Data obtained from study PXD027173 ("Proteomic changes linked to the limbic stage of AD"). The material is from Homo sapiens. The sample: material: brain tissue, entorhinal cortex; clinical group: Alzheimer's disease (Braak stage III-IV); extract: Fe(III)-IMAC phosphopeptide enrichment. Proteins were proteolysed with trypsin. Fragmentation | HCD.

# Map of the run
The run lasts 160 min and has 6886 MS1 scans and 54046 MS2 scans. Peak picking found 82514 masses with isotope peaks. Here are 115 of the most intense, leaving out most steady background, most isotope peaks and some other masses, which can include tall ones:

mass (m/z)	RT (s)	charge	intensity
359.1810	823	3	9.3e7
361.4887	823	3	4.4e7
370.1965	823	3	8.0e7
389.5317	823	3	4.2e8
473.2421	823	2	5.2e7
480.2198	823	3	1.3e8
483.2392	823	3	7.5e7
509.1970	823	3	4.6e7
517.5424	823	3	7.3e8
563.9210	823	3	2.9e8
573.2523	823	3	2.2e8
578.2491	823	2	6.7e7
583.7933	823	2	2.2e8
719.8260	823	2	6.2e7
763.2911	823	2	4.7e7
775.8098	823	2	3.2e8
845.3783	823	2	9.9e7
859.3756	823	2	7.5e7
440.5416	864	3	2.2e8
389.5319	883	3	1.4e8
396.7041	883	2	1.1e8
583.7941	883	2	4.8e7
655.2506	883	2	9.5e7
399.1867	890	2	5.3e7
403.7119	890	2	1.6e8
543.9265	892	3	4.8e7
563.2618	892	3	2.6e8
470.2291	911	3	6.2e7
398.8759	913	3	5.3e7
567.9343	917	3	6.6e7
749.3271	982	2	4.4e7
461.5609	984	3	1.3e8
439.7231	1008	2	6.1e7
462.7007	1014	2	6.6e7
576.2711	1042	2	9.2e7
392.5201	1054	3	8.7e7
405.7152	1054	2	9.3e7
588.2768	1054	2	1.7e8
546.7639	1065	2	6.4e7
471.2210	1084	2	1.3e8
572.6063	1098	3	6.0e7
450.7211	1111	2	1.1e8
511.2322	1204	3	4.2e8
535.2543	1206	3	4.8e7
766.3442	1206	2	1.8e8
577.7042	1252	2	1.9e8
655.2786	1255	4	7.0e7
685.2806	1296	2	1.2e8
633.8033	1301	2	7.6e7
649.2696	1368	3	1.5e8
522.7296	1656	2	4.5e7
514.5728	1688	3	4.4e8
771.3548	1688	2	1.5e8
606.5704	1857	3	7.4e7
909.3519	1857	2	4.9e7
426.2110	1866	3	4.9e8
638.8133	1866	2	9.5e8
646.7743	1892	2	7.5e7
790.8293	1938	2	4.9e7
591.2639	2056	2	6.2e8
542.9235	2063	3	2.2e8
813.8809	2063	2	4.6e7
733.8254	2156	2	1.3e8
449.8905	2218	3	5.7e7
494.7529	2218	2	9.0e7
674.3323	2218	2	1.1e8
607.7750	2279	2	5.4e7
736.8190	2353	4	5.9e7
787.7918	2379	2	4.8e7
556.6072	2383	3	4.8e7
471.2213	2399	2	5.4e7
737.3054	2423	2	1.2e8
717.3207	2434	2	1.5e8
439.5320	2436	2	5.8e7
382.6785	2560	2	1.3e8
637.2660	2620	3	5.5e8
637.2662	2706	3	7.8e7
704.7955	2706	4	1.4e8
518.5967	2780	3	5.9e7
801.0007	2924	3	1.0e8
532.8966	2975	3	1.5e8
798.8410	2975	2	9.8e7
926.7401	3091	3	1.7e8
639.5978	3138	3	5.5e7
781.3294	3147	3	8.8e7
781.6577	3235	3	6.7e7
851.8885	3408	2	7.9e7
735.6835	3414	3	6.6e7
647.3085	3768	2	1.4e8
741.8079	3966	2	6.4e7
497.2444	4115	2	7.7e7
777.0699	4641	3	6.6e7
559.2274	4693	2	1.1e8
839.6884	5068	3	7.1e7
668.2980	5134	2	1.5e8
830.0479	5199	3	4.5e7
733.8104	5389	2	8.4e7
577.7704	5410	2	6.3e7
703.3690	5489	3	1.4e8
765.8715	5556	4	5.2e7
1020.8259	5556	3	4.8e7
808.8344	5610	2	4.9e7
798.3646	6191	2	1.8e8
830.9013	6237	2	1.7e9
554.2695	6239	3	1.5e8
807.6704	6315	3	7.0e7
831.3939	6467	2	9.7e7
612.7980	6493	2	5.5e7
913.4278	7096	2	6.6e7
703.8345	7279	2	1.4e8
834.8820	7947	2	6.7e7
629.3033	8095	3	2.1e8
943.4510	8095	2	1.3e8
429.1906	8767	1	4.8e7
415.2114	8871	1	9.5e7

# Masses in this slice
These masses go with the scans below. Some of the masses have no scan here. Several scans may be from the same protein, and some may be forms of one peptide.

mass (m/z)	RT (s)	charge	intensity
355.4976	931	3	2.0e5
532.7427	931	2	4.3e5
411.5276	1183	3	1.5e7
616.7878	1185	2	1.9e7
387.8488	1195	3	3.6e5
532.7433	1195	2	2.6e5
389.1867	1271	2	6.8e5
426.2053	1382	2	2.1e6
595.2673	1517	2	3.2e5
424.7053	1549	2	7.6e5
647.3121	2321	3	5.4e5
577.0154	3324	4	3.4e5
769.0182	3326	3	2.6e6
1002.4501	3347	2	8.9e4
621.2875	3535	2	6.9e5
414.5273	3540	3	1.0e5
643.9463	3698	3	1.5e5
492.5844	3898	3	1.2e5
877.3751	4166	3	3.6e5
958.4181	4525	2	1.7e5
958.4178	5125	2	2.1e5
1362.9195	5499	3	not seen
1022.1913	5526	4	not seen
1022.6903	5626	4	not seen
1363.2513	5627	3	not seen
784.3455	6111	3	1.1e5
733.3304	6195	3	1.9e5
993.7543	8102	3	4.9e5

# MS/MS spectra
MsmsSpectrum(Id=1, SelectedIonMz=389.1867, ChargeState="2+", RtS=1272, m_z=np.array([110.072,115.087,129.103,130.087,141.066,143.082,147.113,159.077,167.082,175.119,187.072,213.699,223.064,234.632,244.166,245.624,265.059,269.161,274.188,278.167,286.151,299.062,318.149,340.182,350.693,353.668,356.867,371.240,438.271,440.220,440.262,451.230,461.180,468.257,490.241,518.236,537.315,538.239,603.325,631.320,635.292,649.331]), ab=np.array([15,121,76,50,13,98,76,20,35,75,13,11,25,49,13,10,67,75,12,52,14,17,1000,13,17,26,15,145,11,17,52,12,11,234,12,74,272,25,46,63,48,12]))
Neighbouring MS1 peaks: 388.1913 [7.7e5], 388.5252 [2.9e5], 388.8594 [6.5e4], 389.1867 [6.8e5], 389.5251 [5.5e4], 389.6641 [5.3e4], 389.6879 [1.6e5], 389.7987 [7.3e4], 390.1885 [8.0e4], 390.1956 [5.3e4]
Proposed peptides:
* AAPS(ph)PVR (confidence 0.99)
From: Paralemmin-1 (PALM, O75781)
Ions assigned:
175.119	y1
274.188	y2
371.240	y3
538.239	y4
635.292	y5
318.149	y5 2+
353.668	y6 2+
143.082	b2
440.262	y4-H3PO4
537.315	y5-H3PO4
269.161	y5-H3PO4 2+
115.087	a2
265.059	internal PS(ph)
461.180	internal PS(ph)PV

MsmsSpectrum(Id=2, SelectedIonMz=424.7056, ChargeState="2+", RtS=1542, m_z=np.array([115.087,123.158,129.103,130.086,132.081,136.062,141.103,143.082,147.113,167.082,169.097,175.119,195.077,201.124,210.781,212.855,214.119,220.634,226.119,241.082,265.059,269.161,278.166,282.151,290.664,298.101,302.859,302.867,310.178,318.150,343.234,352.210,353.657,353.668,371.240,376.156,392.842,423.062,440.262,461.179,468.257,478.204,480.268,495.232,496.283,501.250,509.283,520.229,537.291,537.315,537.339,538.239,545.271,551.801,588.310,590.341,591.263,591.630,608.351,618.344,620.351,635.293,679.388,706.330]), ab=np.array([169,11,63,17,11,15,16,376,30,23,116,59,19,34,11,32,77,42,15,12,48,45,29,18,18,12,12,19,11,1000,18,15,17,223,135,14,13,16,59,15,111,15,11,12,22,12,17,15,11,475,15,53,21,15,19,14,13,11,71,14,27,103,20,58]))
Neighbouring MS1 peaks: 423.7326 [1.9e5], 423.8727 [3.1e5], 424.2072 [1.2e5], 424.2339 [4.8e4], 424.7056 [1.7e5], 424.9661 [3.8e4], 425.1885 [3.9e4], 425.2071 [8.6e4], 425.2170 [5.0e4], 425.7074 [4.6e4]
Against scan 1, this peptide measures about 71.04 Da heavier. Shared peaks include scan 1's b2, y1, y3, y4, y5, y5 2+ and y6 2+.
Proposed peptides:
* AAAPS(ph)PVR (confidence 0.99)
From: Paralemmin-1 (PALM, O75781)
Ions assigned:
175.119	y1
371.240	y3
538.239	y4
635.293	y5
318.150	y5 2+
706.330	y6
353.668	y6 2+
143.082	b2
214.119	b3
440.262	y4-H3PO4
520.229	y4-H2O
220.634	y4-H3PO4 2+
537.315	y5-H3PO4
269.161	y5-H3PO4 2+
608.351	y6-H3PO4
679.388	y7-H3PO4
115.087	a2
141.103	internal AP-CO
169.097	internal AP
265.059	internal PS(ph)
461.179	internal PS(ph)PV

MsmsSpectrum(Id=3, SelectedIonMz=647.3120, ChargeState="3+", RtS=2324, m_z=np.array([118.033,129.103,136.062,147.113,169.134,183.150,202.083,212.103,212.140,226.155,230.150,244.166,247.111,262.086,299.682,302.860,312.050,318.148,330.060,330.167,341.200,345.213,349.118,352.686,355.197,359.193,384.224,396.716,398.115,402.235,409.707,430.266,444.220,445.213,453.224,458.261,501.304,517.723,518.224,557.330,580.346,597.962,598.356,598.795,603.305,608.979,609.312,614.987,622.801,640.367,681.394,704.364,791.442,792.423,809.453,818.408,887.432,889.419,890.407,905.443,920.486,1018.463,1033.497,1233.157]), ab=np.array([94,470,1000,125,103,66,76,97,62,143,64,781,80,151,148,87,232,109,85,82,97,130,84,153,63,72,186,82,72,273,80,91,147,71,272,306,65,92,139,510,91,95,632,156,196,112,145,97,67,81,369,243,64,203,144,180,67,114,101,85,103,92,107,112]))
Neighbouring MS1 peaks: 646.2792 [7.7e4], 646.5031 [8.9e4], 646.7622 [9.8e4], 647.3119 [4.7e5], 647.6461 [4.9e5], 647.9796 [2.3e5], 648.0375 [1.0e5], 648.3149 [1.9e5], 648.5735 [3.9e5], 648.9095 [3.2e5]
Proposed peptides:
* KTEVVM(ox)NSQQT(ph)PVGTPK (confidence 0.99)
From: Paralemmin-1 (PALM, O75781)
Ions assigned:
147.113	y1
244.166	y2
345.213	y3
402.235	y4
501.304	y5
598.356	y6
299.682	y6 2+
230.150	b2
359.193	b3
458.261	b4
557.330	b5
704.364	b6
352.686	b6 2+
818.408	b7
409.707	b7 2+
905.443	b8
453.224	b8 2+
1033.497	b9
129.103	y1-H2O
226.155	y2-H2O
384.224	y4-H2O
580.346	y6-H2O
681.394	y7-H3PO4
341.200	y7-H3PO4 2+
809.453	y8-H3PO4
889.419	y8-H2O
890.407	y8-NH3
445.213	y8-H2O 2+
1018.463	y9-NH3
212.140	b2-H2O
640.367	b6-CH4SO
887.432	b8-H2O
444.220	b8-H2O 2+
622.801	b11-H3PO4 2+
430.266	a4
202.083	internal NS
247.111	internal VM(ox)
262.086	internal M(ox)N
330.167	internal TEV
349.118	internal M(ox)NS
355.197	internal PVGT

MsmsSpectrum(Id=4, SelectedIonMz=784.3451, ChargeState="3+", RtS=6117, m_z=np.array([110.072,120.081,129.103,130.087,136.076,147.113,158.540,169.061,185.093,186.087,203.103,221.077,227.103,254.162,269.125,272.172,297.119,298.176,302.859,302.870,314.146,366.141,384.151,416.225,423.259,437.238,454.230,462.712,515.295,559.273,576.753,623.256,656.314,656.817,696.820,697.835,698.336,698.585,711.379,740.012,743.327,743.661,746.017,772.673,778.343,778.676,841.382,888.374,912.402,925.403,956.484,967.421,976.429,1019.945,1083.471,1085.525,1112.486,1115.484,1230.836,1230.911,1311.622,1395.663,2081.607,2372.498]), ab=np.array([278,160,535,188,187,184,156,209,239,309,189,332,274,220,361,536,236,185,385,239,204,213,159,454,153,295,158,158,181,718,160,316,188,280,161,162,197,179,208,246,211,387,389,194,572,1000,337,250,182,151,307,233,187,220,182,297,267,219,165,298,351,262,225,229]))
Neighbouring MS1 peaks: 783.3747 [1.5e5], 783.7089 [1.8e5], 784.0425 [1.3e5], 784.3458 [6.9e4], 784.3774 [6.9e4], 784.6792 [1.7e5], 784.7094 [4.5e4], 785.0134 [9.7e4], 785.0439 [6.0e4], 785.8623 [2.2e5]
Proposed peptides:
* QGGASQSDKT(ph)PEELFHPLGADS (confidence 0.65)
* QGGASQS(ph)DKTPEELFHPLGADS (confidence 0.25)
* something unlisted (confidence 0.10)
Localization is not certain.
From: Solute carrier family 2, facilitated glucose transporter member 1 (SLC2A1, P11166)
Ions assigned (top candidate):
221.077	y2
559.273	y6
956.484	y9
1085.525	y10
1311.622	y12
656.314	y12 2+
1083.471	y20 2+
186.087	b2
314.146	b4
697.835	y13-H3PO4 2+
967.421	y17-NH3 2+
169.061	b2-NH3
297.119	b4-NH3
384.151	b5-NH3
841.382	b9-H2O
888.374	b16-NH3 2+
778.343	prec-H2O 3+
778.676	prec-NH3 3+
454.230	internal PLGAD
110.072	imm H
120.081	imm F
656.817	y12 2+ M+1
698.336	y13-H3PO4 2+ M+1

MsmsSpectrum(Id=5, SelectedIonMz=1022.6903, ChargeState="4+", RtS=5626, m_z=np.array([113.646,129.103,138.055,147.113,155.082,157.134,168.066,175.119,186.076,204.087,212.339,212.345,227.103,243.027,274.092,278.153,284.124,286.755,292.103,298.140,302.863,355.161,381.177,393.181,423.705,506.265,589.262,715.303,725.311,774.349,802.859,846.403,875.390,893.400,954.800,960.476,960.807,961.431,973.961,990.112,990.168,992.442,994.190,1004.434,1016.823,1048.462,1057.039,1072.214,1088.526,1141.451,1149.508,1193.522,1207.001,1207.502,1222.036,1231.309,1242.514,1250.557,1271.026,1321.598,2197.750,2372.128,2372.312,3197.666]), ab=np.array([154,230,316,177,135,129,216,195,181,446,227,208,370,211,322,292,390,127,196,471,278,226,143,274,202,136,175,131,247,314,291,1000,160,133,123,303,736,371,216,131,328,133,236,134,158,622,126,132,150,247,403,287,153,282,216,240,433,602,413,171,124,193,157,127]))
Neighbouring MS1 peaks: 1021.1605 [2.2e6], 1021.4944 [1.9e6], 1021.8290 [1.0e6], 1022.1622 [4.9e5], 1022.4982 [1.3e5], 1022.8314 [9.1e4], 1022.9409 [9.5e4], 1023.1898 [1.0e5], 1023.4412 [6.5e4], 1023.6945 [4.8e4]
Proposed peptides:
* EPAPPN(deam)GS(ph)AAEPPTEAASREENQAGPEATTSDPQDLDMK as its M+1 isotope (confidence 0.90)
From: Paralemmin-1 (PALM, O75781)
Ions assigned:
147.113	y1
278.153	y2
393.181	y3
506.265	y4
846.403	y7
423.705	y7 2+
961.431	y8
1048.462	y9
1149.508	y10
1250.557	y11
1321.598	y12
774.349	y14 2+
802.859	y15 2+
227.103	b2
298.140	b3
129.103	y1-H2O
893.400	y17-H2O 2+
589.262	b6-H2O
875.390	b10-H3PO4
1004.434	b11-H3PO4
284.124	internal GPE
355.161	internal AGPE
381.177	internal APPN(deam)

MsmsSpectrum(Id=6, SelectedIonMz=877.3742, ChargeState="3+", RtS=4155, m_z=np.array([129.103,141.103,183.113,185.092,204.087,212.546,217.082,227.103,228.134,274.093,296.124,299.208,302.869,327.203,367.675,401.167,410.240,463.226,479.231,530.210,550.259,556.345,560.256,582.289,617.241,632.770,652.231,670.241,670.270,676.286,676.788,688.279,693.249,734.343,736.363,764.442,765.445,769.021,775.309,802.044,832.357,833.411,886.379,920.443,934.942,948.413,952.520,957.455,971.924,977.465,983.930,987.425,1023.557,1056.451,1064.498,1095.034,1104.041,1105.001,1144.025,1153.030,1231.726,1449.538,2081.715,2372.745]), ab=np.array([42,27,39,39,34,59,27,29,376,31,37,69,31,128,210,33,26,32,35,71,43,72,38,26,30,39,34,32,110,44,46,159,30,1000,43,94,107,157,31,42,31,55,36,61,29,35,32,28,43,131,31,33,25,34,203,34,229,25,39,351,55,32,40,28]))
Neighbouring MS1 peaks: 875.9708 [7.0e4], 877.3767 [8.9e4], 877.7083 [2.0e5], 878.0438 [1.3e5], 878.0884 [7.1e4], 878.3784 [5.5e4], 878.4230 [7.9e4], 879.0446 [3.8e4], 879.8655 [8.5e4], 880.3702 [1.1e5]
Proposed peptides:
* SPSEESAPTTS(ph)PESVSGSVPSSGSSGR (confidence 0.85)
* SPSEESAPTTSPES(ph)VSGSVPSSGSSGR (confidence 0.10)
Localization is not certain.
From: UV excision repair protein RAD23 homolog A (RAD23A, P54725)
Ions assigned (top candidate):
463.226	y5
550.259	y6
734.343	y8
367.675	y8 2+
833.411	y9
920.443	y10
977.465	y11
1064.498	y12
582.289	y13 2+
971.924	y20 2+
185.092	b2
401.167	b4
530.210	b5
617.241	b6
688.279	b7
886.379	b9
987.425	b10
670.270	b7-H2O
1056.451	b11-H3PO4
1449.538	b14-H2O
217.082	internal SE
227.103	internal PE
693.249	internal PTTS(ph)PE

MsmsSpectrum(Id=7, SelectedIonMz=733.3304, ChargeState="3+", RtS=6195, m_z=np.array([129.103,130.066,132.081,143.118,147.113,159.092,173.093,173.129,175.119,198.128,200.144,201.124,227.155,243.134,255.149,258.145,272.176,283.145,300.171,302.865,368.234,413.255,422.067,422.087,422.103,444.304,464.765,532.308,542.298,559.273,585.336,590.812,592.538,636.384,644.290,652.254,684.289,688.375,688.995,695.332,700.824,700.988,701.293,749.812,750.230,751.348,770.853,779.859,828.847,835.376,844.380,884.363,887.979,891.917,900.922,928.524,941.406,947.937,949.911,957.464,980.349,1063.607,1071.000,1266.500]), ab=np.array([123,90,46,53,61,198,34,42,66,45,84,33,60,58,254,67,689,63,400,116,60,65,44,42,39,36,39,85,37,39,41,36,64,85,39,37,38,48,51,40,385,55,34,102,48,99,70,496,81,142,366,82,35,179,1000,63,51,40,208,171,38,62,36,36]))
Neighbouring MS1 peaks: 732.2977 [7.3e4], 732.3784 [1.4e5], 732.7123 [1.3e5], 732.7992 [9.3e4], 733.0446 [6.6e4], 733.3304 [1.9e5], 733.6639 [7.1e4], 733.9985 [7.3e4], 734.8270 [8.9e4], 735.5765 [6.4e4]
Proposed peptides:
* WLLEGTPSSAS(ph)EGDEDLRR (confidence 0.40)
* WLLEGTPS(ph)SASEGDEDLRR (confidence 0.30)
* WLLEGTPSS(ph)ASEGDEDLRR (confidence 0.25)
Localization is not certain.
From: Paralemmin-1 (PALM, O75781)
Ions assigned (top candidate):
175.119	y1
444.304	y3
688.375	y5
701.293	y12 2+
749.812	y13 2+
828.847	y15 2+
949.911	y17 2+
300.171	b2
413.255	b3
542.298	b4
700.824	y13-H3PO4 2+
751.348	y14-H3PO4 2+
779.859	y15-H3PO4 2+
844.380	y16-H3PO4 2+
884.363	y16-H2O 2+
900.922	y17-H3PO4 2+
941.406	y17-NH3 2+
957.464	y18-H3PO4 2+
272.176	a2
243.134	internal LE
159.092	imm W

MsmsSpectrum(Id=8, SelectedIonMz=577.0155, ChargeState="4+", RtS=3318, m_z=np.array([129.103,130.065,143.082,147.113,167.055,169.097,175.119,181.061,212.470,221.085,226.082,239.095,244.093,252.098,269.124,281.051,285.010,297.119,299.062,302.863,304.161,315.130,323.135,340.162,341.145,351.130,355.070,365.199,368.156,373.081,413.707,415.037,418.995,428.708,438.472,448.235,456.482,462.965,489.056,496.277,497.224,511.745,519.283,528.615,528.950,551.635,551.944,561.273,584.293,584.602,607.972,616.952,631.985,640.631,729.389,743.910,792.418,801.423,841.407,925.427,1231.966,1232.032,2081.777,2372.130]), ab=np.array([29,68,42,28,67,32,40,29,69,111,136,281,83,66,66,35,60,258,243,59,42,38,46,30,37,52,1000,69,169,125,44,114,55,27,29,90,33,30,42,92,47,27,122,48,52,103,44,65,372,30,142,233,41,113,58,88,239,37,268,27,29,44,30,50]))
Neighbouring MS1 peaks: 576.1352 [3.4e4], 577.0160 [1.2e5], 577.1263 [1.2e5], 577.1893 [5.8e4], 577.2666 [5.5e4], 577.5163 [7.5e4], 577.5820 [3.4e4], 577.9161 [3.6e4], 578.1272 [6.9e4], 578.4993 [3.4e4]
Proposed peptides:
* ENAAAPS(ph)PVRAPAPS(ph)PAKEER (confidence 0.99)
From: Paralemmin-1 (PALM, O75781)
Ions assigned:
175.119	y1
304.161	y2
729.389	y6
365.199	y6 2+
497.224	y8 2+
584.602	y15 3+
616.952	y16 3+
640.631	y17 3+
244.093	b2
315.130	b3
448.235	y8-H3PO4 2+
743.910	y14-H3PO4 2+
226.082	b2-H2O
297.119	b3-H2O
368.156	b4-H2O

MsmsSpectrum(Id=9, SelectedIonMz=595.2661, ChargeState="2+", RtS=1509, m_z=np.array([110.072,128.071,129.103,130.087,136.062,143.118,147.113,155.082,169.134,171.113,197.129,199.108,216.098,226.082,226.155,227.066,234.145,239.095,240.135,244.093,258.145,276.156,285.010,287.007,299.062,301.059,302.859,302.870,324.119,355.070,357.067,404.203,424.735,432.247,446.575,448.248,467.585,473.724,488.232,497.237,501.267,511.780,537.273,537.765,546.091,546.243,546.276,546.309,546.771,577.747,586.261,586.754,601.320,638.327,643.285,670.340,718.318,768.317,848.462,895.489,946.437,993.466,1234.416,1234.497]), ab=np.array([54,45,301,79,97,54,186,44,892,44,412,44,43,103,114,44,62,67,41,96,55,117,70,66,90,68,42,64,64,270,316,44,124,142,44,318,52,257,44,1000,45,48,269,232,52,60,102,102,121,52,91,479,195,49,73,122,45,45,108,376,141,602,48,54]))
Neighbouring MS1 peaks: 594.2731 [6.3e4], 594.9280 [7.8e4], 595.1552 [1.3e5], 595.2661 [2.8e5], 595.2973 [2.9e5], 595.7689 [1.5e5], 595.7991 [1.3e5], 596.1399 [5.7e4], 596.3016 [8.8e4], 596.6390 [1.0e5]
Proposed peptides:
* QDPLHS(ph)PTSK (confidence 0.99)
From: Transmembrane protein 132C (TMEM132C, Q8N3T6)
Ions assigned:
147.113	y1
234.145	y2
432.247	y4
946.437	y8
473.724	y8 2+
244.093	b2
129.103	y1-H2O
130.087	y1-NH3
501.267	y5-H3PO4
638.327	y6-H3PO4
848.462	y8-H3PO4
424.735	y8-H3PO4 2+
226.082	b2-H2O
227.066	b2-NH3
324.119	b3-NH3
216.098	a2
546.276	prec-H3PO4 2+
586.261	prec-H2O 2+
586.754	prec-NH3 2+
110.072	imm H

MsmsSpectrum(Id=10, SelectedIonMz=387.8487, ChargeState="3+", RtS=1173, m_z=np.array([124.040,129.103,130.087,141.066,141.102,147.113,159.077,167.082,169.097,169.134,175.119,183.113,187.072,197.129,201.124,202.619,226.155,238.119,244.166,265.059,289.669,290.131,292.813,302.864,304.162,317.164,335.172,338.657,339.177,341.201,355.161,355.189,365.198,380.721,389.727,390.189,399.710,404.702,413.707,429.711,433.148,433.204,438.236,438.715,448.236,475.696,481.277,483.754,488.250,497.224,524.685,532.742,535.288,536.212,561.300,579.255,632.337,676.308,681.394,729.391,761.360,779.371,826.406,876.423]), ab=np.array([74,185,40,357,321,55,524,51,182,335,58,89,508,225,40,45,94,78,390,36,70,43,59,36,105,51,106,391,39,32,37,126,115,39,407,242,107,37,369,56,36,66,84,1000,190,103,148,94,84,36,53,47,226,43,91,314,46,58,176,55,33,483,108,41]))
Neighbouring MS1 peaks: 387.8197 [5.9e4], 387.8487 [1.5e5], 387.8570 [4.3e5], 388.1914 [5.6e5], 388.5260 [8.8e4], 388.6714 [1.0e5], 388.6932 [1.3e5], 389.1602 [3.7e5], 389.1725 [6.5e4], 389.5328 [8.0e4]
Against scan 8, the neutral mass is about 1143.51 Da lighter. Shared peaks include that scan's y1, y2, y6, y6 2+ and y8 2+.
Proposed peptides:
* PAPS(ph)PAKEER (confidence 0.99)
From: Paralemmin-1 (PALM, O75781)
Ions assigned:
175.119	y1
304.162	y2
433.204	y3
561.300	y4
632.337	y5
729.391	y6
365.198	y6 2+
497.224	y8 2+
532.742	y9 2+
169.097	b2
433.148	b4
399.710	y7-H3PO4 2+
448.236	y8-H3PO4 2+
483.754	y9-H3PO4 2+
335.172	b4-H3PO4
141.102	a2
355.189	prec-H3PO4 3+

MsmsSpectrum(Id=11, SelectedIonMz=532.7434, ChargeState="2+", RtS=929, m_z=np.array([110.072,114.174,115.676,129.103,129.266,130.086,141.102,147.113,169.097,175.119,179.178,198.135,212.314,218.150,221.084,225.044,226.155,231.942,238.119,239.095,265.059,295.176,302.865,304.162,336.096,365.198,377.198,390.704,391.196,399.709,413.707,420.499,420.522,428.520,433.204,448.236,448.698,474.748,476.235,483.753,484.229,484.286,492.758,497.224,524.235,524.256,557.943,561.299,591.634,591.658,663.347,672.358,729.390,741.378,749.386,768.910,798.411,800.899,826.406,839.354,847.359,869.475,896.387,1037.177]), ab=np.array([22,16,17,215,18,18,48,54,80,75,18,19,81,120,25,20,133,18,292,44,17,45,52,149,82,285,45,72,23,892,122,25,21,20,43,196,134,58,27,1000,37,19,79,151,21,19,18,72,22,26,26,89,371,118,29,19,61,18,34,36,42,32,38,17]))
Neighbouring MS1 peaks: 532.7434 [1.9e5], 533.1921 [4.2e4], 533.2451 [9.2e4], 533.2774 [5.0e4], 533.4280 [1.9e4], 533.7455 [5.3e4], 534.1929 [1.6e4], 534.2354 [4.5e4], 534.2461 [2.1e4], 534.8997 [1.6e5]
Relative to scan 10, the neutral mass is about 97.05 Da lighter. The peaks in common include scan 10's y1, y2, y3, y4, y6, y6 2+ and y8 2+. Moved by the same mass: that scan's b4 to 336.096 (b3 here).
Proposed peptides:
* APS(ph)PAKEER (confidence 0.99)
From: Paralemmin-1 (PALM, O75781)
Ions assigned:
175.119	y1
304.162	y2
433.204	y3
561.299	y4
729.390	y6
365.198	y6 2+
896.387	y7
448.698	y7 2+
497.224	y8 2+
169.097	b2
336.096	b3
798.411	y7-H3PO4
399.709	y7-H3PO4 2+
448.236	y8-H3PO4 2+
238.119	b3-H3PO4
663.347	b7-H3PO4
141.102	a2
483.753	prec-H3PO4 2+
524.235	prec-NH3 2+
265.059	internal PS(ph)

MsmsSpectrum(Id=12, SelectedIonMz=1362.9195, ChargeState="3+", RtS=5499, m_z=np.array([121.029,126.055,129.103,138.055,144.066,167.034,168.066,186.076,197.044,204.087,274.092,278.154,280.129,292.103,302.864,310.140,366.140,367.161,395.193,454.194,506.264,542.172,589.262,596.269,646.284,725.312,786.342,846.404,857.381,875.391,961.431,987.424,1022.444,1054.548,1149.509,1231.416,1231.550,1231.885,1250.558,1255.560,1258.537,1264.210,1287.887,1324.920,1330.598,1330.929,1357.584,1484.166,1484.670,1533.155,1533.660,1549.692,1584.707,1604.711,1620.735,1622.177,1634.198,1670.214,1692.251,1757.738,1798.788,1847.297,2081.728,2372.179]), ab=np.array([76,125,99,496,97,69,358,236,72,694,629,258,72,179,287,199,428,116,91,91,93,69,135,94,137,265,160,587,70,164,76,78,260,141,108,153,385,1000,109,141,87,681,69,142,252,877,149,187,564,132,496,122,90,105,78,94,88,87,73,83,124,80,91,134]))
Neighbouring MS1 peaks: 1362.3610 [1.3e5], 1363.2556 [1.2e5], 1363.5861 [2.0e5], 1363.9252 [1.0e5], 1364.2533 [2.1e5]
Proposed peptides:
* EPAPPN(deam)GSAAEPPT(ph)EAASREENQAGPEATTSDPQDLDMK (confidence 0.85)
* something unlisted (confidence 0.15)
From: Paralemmin-1 (PALM, O75781)
Ions assigned:
278.154	y2
506.264	y4
846.404	y7
961.431	y8
1149.509	y10
1250.558	y11
1604.711	y15
1533.155	y28 2+
395.193	b4
1022.444	b11
129.103	y1-H2O
1484.166	y28-H3PO4 2+
280.129	b3-H2O
589.262	b6-H2O
646.284	b7-H2O
875.391	b10-H2O
1798.788	b36-H3PO4 2+
1484.670	y28-H3PO4 2+ M+1

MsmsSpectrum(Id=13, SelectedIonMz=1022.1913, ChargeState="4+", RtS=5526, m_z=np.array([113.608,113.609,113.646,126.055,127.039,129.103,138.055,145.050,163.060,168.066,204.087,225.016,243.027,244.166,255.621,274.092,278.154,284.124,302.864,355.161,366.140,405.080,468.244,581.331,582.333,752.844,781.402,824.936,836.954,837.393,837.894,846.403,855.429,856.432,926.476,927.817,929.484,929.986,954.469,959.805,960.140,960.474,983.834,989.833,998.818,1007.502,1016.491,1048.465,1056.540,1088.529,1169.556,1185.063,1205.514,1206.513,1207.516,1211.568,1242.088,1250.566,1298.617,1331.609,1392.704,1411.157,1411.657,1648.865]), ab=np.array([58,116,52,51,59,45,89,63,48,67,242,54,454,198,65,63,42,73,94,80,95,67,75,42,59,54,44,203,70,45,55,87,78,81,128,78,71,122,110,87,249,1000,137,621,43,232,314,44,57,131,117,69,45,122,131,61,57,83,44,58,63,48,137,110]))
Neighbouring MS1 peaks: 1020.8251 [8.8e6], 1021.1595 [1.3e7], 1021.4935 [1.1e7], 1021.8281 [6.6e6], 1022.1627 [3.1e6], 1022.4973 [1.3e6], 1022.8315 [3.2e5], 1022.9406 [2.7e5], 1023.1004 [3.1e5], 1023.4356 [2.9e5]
Proposed peptides:
* EPAPPNGS(ph)AAEPPTEAASREENQAGPEATTSDPQDLDMK (confidence 0.35)
* EPAPPNGSAAEPPTEAAS(ph)REENQAGPEATTSDPQDLDMK (confidence 0.10)
* EPAPPNGSAAEPPT(ph)EAASREENQAGPEATTSDPQDLDMK (confidence 0.05)
* something unlisted (confidence 0.50)
Localization is not certain.
From: Paralemmin-1 (PALM, O75781), if the peptide is right
Ions assigned (top candidate):
278.154	y2
846.403	y7
1048.465	y9
1250.566	y11
129.103	y1-H2O
1298.617	b14-H3PO4

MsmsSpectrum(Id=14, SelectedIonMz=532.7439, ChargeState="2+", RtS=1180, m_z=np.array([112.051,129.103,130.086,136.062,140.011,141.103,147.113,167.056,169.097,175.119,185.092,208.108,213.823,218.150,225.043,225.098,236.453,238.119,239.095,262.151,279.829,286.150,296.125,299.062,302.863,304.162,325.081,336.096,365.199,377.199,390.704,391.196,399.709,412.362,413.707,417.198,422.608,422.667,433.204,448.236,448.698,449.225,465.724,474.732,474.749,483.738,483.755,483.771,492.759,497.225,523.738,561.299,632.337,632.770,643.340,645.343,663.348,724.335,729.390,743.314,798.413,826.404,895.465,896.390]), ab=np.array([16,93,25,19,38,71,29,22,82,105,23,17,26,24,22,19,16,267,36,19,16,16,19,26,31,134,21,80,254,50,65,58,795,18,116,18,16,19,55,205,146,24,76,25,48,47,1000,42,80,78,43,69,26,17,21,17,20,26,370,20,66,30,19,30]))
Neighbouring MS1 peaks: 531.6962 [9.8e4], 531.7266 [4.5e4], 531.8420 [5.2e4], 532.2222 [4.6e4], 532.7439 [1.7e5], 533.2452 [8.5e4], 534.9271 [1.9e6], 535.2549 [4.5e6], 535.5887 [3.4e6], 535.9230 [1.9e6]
Same precursor as scan 11, but 4 min later. Shared peaks include that scan's y2, y3, y4, y6, y6 2+, y7, y7 2+ and y8 2+.
Proposed peptides:
* APS(ph)PAKEER (confidence 0.99)
From: Paralemmin-1 (PALM, O75781)
Ions assigned:
175.119	y1
304.162	y2
433.204	y3
561.299	y4
632.337	y5
729.390	y6
365.199	y6 2+
896.390	y7
448.698	y7 2+
497.225	y8 2+
169.097	b2
336.096	b3
286.150	y2-H2O
798.413	y7-H3PO4
399.709	y7-H3PO4 2+
895.465	y8-H3PO4
448.236	y8-H3PO4 2+
238.119	b3-H3PO4
663.348	b7-H3PO4
743.314	b7-H2O
141.103	a2
483.755	prec-H3PO4 2+
523.738	prec-H2O 2+

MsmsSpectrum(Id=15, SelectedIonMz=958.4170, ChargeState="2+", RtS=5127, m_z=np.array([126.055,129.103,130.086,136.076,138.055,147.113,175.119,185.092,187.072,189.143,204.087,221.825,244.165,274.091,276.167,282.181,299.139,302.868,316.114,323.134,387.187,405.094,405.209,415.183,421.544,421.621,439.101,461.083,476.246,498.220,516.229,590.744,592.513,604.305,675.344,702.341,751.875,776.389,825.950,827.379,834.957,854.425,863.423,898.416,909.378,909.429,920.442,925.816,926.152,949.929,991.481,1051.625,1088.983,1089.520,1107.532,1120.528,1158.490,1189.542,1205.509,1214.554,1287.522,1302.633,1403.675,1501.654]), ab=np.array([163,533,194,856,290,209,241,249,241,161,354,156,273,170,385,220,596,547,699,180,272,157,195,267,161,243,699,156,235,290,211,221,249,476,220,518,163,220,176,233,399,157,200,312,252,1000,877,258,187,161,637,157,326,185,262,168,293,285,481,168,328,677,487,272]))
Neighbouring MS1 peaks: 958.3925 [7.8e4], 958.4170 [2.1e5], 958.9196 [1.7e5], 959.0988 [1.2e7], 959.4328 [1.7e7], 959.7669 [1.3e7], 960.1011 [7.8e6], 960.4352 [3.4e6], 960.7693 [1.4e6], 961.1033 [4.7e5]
Proposed peptides:
* ADEVTLS(ph)EAGSTAGAAETR (confidence 0.99)
From: Paralemmin-1 (PALM, O75781)
Ions assigned:
175.119	y1
276.167	y2
405.209	y3
476.246	y4
604.305	y6
675.344	y7
776.389	y8
863.423	y9
920.442	y10
991.481	y11
1120.528	y12
1287.522	y13
1501.654	y15
187.072	b2
316.114	b3
415.183	b4
516.229	b5
1189.542	y13-H3PO4
1302.633	y14-H3PO4
1403.675	y15-H3PO4
702.341	y15-H3PO4 2+
751.875	y16-H3PO4 2+
498.220	b5-H2O
827.379	b8-H3PO4
898.416	b9-H3PO4
1214.554	b13-H3PO4
387.187	a4
909.429	prec-H3PO4 2+

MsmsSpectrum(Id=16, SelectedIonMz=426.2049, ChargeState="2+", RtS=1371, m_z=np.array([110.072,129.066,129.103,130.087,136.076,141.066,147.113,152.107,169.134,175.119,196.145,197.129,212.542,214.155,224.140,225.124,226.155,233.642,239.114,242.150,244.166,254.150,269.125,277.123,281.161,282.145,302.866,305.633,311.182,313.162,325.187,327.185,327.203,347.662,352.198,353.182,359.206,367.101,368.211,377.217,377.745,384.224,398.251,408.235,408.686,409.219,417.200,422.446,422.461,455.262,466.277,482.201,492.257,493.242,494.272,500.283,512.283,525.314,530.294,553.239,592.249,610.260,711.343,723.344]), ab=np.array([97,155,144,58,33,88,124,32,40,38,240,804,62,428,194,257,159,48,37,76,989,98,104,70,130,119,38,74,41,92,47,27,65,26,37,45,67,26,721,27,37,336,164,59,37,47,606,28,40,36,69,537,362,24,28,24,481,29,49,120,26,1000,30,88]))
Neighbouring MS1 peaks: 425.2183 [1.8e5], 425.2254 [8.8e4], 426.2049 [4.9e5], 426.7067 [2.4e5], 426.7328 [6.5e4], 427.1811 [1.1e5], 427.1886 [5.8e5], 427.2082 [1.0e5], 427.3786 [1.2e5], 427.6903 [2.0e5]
Proposed peptides:
* QLGAGT(ph)PK (confidence 0.99)
From: SEC14-like protein 2 (SEC14L2, O76054)
Ions assigned:
147.113	y1
244.166	y2
482.201	y4
553.239	y5
277.123	y5 2+
610.260	y6
305.633	y6 2+
723.344	y7
242.150	b2
129.103	y1-H2O
130.087	y1-NH3
226.155	y2-H2O
327.203	y3-H3PO4
384.224	y4-H3PO4
455.262	y5-H3PO4
512.283	y6-H3PO4
592.249	y6-H2O
224.140	b2-H2O
225.124	b2-NH3
281.161	b3-H2O
282.145	b3-NH3
352.198	b4-H2O
353.182	b4-NH3
409.219	b5-H2O
214.155	a2
377.217	prec-H3PO4 2+
417.200	prec-H2O 2+
129.066	internal GA
367.101	internal GAGT(ph)

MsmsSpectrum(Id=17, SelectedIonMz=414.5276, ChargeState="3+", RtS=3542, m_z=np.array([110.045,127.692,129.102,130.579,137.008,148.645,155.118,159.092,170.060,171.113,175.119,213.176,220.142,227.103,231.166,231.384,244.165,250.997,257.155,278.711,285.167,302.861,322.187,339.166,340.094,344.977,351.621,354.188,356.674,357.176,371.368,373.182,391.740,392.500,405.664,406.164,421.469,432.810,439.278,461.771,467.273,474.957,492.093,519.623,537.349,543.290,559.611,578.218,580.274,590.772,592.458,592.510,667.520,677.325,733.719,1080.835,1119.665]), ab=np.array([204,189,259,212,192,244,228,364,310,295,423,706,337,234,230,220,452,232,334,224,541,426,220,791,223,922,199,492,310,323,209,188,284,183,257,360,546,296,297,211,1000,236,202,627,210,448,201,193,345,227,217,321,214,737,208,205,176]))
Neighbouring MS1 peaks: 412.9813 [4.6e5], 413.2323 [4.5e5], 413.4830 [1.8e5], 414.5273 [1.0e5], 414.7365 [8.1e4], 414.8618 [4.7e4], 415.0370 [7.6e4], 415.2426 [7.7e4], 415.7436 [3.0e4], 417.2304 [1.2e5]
Proposed peptides:
* RQS(ph)IPEEFR (confidence 0.99)
From: Glutamate receptor-interacting protein 2 (GRIP2, Q9C0E4)
Ions assigned:
175.119	y1
322.187	y2
580.274	y4
677.325	y5
339.166	y5 2+
285.167	b2
354.188	b3-H3PO4
467.273	b4-H3PO4

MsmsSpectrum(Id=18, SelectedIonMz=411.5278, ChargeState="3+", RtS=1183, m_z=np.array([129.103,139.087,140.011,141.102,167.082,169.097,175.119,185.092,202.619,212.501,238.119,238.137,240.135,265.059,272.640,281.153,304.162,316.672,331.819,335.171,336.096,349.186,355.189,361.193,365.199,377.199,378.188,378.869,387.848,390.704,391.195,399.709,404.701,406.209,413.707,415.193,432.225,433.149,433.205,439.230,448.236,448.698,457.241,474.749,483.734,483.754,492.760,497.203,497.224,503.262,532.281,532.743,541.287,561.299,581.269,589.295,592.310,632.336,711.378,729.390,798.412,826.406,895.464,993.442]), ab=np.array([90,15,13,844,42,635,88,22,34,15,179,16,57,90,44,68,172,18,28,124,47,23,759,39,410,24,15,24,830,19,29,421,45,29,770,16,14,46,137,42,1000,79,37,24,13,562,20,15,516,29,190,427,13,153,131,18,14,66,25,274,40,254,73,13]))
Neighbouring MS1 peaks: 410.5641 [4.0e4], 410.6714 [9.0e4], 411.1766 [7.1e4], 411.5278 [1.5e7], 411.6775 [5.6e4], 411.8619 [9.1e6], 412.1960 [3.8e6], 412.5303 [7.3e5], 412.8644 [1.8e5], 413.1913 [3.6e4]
Compared with scan 10, the neutral mass is about 71.04 Da heavier. Shared peaks include scan 10's y2, y3, y4, y5, y6, y6 2+, y8 2+ and y9 2+. Moved by the same mass: that scan's b2 to 240.135 (b3 here).
Proposed peptides:
* APAPS(ph)PAKEER (confidence 0.99)
From: Paralemmin-1 (PALM, O75781)
Ions assigned:
175.119	y1
304.162	y2
433.205	y3
561.299	y4
281.153	y4 2+
632.336	y5
316.672	y5 2+
729.390	y6
365.199	y6 2+
448.698	y7 2+
993.442	y8
497.224	y8 2+
331.819	y8 3+
532.743	y9 2+
581.269	y10 2+
387.848	y10 3+
169.097	b2
240.135	b3
415.193	y3-H2O
272.640	y4-NH3 2+
711.378	y6-H2O
798.412	y7-H3PO4
399.709	y7-H3PO4 2+
895.464	y8-H3PO4
448.236	y8-H3PO4 2+
483.754	y9-H3PO4 2+
532.281	y10-H3PO4 2+
406.209	b5-H3PO4
503.262	b6-H3PO4
141.102	a2
378.869	prec-H3PO4 3+
265.059	internal PS(ph)
336.096	internal APS(ph)
433.149	internal PAPS(ph)

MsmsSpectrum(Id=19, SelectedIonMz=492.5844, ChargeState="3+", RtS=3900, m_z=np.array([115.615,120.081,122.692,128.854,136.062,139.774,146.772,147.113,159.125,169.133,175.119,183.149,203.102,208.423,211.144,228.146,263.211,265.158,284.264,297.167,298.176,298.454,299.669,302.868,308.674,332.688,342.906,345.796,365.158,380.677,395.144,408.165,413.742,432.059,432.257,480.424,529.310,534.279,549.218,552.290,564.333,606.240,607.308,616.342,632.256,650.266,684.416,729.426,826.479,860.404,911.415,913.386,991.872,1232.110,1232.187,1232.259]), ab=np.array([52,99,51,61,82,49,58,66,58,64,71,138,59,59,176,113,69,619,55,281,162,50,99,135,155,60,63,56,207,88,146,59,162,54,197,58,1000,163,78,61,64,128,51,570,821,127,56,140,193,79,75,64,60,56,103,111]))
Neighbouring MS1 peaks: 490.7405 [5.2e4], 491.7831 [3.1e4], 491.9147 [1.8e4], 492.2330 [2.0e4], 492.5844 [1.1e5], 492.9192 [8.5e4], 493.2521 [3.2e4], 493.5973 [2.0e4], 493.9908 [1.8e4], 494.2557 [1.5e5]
Proposed peptides:
* RAS(ph)PGTPLSPGSLR (confidence 0.99)
From: Solute carrier organic anion transporter family member 4A1 (SLCO4A1, Q96BD0)
Ions assigned:
175.119	y1
432.257	y4
529.310	y5
265.158	y5 2+
616.342	y6
308.674	y6 2+
729.426	y7
826.479	y8
413.742	y8 2+
228.146	b2
395.144	b3
549.218	b5
650.266	b6
860.404	b8
299.669	y6-H2O 2+
297.167	b3-H3PO4
552.290	b6-H3PO4
632.256	b6-H2O
365.158	b7-H2O 2+
183.149	internal PL-CO
211.144	internal PL
298.176	internal PLS

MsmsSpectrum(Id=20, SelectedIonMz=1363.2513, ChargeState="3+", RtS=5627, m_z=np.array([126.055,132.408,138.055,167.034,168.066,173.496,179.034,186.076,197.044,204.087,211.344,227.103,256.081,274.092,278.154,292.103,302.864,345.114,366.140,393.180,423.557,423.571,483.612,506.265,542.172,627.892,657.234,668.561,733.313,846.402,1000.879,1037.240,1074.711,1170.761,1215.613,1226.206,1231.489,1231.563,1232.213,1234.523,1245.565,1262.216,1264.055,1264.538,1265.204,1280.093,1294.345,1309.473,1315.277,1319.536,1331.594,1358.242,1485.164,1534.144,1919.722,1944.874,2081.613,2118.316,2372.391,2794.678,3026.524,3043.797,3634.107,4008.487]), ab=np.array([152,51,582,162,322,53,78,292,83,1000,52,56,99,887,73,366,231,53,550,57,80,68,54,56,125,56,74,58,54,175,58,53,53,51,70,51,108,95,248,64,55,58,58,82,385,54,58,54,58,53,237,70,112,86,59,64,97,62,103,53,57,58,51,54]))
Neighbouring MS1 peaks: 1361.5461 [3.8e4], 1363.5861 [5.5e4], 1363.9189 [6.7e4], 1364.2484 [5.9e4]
Proposed peptides:
* EPAPPN(deam)GS(ph)AAEPPTEAASREENQAGPEATTSDPQDLDMK as its M+1 isotope (confidence 0.55)
* something unlisted (confidence 0.45)
From: Paralemmin-1 (PALM, O75781), if the peptide is right
Ions assigned:
278.154	y2
393.180	y3
506.265	y4
846.402	y7
1245.565	y23 2+
227.103	b2
733.313	b8-H3PO4

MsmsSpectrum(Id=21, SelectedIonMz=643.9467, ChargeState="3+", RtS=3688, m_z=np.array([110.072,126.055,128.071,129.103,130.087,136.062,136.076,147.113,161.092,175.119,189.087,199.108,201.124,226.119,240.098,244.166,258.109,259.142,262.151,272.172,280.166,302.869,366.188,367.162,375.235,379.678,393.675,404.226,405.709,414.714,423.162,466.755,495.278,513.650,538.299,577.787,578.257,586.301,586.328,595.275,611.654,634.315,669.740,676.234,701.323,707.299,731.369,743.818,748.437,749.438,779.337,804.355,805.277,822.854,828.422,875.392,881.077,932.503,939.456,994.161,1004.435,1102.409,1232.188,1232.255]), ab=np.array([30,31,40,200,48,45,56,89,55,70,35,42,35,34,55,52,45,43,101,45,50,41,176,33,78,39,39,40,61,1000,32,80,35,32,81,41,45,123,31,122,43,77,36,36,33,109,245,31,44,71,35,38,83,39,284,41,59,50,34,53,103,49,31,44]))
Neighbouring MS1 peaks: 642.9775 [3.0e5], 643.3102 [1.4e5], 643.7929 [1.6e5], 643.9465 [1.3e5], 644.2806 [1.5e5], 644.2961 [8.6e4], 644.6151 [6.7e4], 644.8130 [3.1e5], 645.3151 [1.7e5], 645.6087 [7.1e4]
Proposed peptides:
* EPAPPN(deam)GS(ph)AAEPPTEAASR (confidence 0.85)
* something unlisted (confidence 0.15)
From: Paralemmin-1 (PALM, O75781)
Ions assigned:
175.119	y1
262.151	y2
404.226	y4
634.315	y6
731.369	y7
366.188	y7 2+
828.422	y8
414.714	y8 2+
1102.409	b11
405.709	y8-H2O 2+
939.456	y9-H2O
804.355	b9-H3PO4
875.392	b10-H3PO4
1004.435	b11-H3PO4
199.108	a2
367.162	internal PPN(deam)G

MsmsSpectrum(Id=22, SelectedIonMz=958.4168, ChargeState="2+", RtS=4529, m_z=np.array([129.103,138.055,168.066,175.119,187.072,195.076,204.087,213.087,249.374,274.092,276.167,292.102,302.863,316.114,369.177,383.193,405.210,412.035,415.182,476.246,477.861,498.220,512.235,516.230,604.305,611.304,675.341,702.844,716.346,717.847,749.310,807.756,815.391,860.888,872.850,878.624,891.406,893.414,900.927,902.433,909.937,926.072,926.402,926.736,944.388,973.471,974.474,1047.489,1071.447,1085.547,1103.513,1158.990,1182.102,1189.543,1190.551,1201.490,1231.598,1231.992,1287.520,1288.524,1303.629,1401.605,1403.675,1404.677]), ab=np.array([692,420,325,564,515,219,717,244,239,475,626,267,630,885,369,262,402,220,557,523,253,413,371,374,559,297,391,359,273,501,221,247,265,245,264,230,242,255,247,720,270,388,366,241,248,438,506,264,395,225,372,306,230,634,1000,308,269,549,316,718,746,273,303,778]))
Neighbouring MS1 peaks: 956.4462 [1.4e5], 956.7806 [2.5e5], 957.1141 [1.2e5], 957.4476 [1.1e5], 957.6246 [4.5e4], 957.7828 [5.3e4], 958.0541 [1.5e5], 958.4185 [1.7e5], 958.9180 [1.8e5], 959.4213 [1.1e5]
Same precursor as scan 15, but 10 min earlier. A modification may sit on another residue here, which would move the fragments between the two sites. Recurring here: scan 15's b5, y1, y2, y3, y4, y6, y7 and y13.
Proposed peptides:
* ADEVTLSEAGS(ph)TAGAAETR (confidence 0.85)
* ADEVTLSEAGST(ph)AGAAETR (confidence 0.10)
Localization is not certain.
From: Paralemmin-1 (PALM, O75781)
Ions assigned (top candidate):
175.119	y1
276.167	y2
405.210	y3
476.246	y4
604.305	y6
675.341	y7
1071.447	y11
1287.520	y13
187.072	b2
316.114	b3
415.182	b4
516.230	b5
716.346	b7
902.433	y10-H3PO4
973.471	y11-H3PO4
1189.543	y13-H3PO4
1403.675	y15-H3PO4
498.220	b5-H2O
611.304	b6-H2O
974.474	y11-H3PO4 M+1

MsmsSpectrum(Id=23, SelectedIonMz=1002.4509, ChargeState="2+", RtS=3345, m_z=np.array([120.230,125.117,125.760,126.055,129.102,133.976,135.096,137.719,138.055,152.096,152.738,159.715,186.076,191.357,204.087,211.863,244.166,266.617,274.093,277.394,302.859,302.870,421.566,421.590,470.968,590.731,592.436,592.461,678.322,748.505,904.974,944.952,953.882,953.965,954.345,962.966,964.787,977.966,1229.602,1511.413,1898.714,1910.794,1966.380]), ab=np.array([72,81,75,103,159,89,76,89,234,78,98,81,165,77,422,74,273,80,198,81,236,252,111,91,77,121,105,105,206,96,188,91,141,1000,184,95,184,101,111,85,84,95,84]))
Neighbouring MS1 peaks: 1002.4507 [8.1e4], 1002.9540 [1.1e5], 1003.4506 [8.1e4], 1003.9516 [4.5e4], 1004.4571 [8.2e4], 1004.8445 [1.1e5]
Proposed peptides:
* KTEVVMNSQQT(ph)PVGT(ph)PK (confidence 0.35)
* KTEVVMNS(ph)QQTPVGT(ph)PK (confidence 0.15)
* KT(ph)EVVMNSQQTPVGT(ph)PK (confidence 0.05)
* something unlisted (confidence 0.45)
Localization is not certain.
From: Paralemmin-1 (PALM, O75781), if the peptide is right
Ions assigned (top candidate):
244.166	y2
678.322	y6
129.102	y1-H2O

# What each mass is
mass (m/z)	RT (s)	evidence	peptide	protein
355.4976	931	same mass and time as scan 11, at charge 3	APS(ph)PAKEER	PALM
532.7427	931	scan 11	APS(ph)PAKEER	PALM
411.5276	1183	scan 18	APAPS(ph)PAKEER	PALM
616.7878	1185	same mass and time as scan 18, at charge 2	APAPS(ph)PAKEER	PALM
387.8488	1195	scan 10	PAPS(ph)PAKEER	PALM
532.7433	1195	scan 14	APS(ph)PAKEER	PALM
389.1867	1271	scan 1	AAPS(ph)PVR	PALM
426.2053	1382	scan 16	QLGAGT(ph)PK	SEC14L2
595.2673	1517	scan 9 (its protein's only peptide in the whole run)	QDPLHS(ph)PTSK	TMEM132C (rests on one peptide)
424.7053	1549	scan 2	AAAPS(ph)PVR	PALM
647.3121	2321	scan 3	KTEVVM(ox)NSQQT(ph)PVGTPK	PALM
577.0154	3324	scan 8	ENAAAPS(ph)PVRAPAPS(ph)PAKEER	PALM
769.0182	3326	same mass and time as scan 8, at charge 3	ENAAAPS(ph)PVRAPAPS(ph)PAKEER	PALM
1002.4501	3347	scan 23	KTEVVMNSQQT(ph)PVGT(ph)PK (only a guess)	PALM, if the peptide is right
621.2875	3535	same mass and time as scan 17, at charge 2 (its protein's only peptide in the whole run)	RQS(ph)IPEEFR	GRIP2 (rests on one peptide)
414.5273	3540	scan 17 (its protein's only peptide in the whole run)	RQS(ph)IPEEFR	GRIP2 (rests on one peptide)
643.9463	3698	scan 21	EPAPPN(deam)GS(ph)AAEPPTEAASR	PALM
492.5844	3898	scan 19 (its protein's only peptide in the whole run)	RAS(ph)PGTPLSPGSLR	SLCO4A1 (rests on one peptide)
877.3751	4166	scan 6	SPSEESAPTTS(ph)PESVSGSVPSSGSSGR (site uncertain)	RAD23A
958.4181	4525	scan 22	ADEVTLSEAGS(ph)TAGAAETR (site uncertain)	PALM
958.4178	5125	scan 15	ADEVTLS(ph)EAGSTAGAAETR	PALM
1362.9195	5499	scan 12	EPAPPN(deam)GSAAEPPT(ph)EAASREENQAGPEATTSDPQDLDMK	PALM
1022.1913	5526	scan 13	EPAPPNGS(ph)AAEPPTEAASREENQAGPEATTSDPQDLDMK (only a guess)	PALM, if the peptide is right
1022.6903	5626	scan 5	EPAPPN(deam)GS(ph)AAEPPTEAASREENQAGPEATTSDPQDLDMK as its M+1 isotope	PALM
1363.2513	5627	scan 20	EPAPPN(deam)GS(ph)AAEPPTEAASREENQAGPEATTSDPQDLDMK as its M+1 isotope (uncertain)	PALM, if the peptide is right
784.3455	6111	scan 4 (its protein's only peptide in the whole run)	QGGASQSDKT(ph)PEELFHPLGADS (site uncertain)	SLC2A1 (rests on one peptide)
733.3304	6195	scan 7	WLLEGTPSSAS(ph)EGDEDLRR (site uncertain)	PALM
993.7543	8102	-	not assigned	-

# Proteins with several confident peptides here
- Scans 1, 2, 3, 5, 7, 8, 10, 11, 12, 14, 15, 18, 21 and 22: 11 peptides of Paralemmin-1 (PALM, O75781). These scans cover residues 54-72, 110-147, 239-257 and 339-377 of its 387 residues. Scans 13, 20 and 23 may belong here too.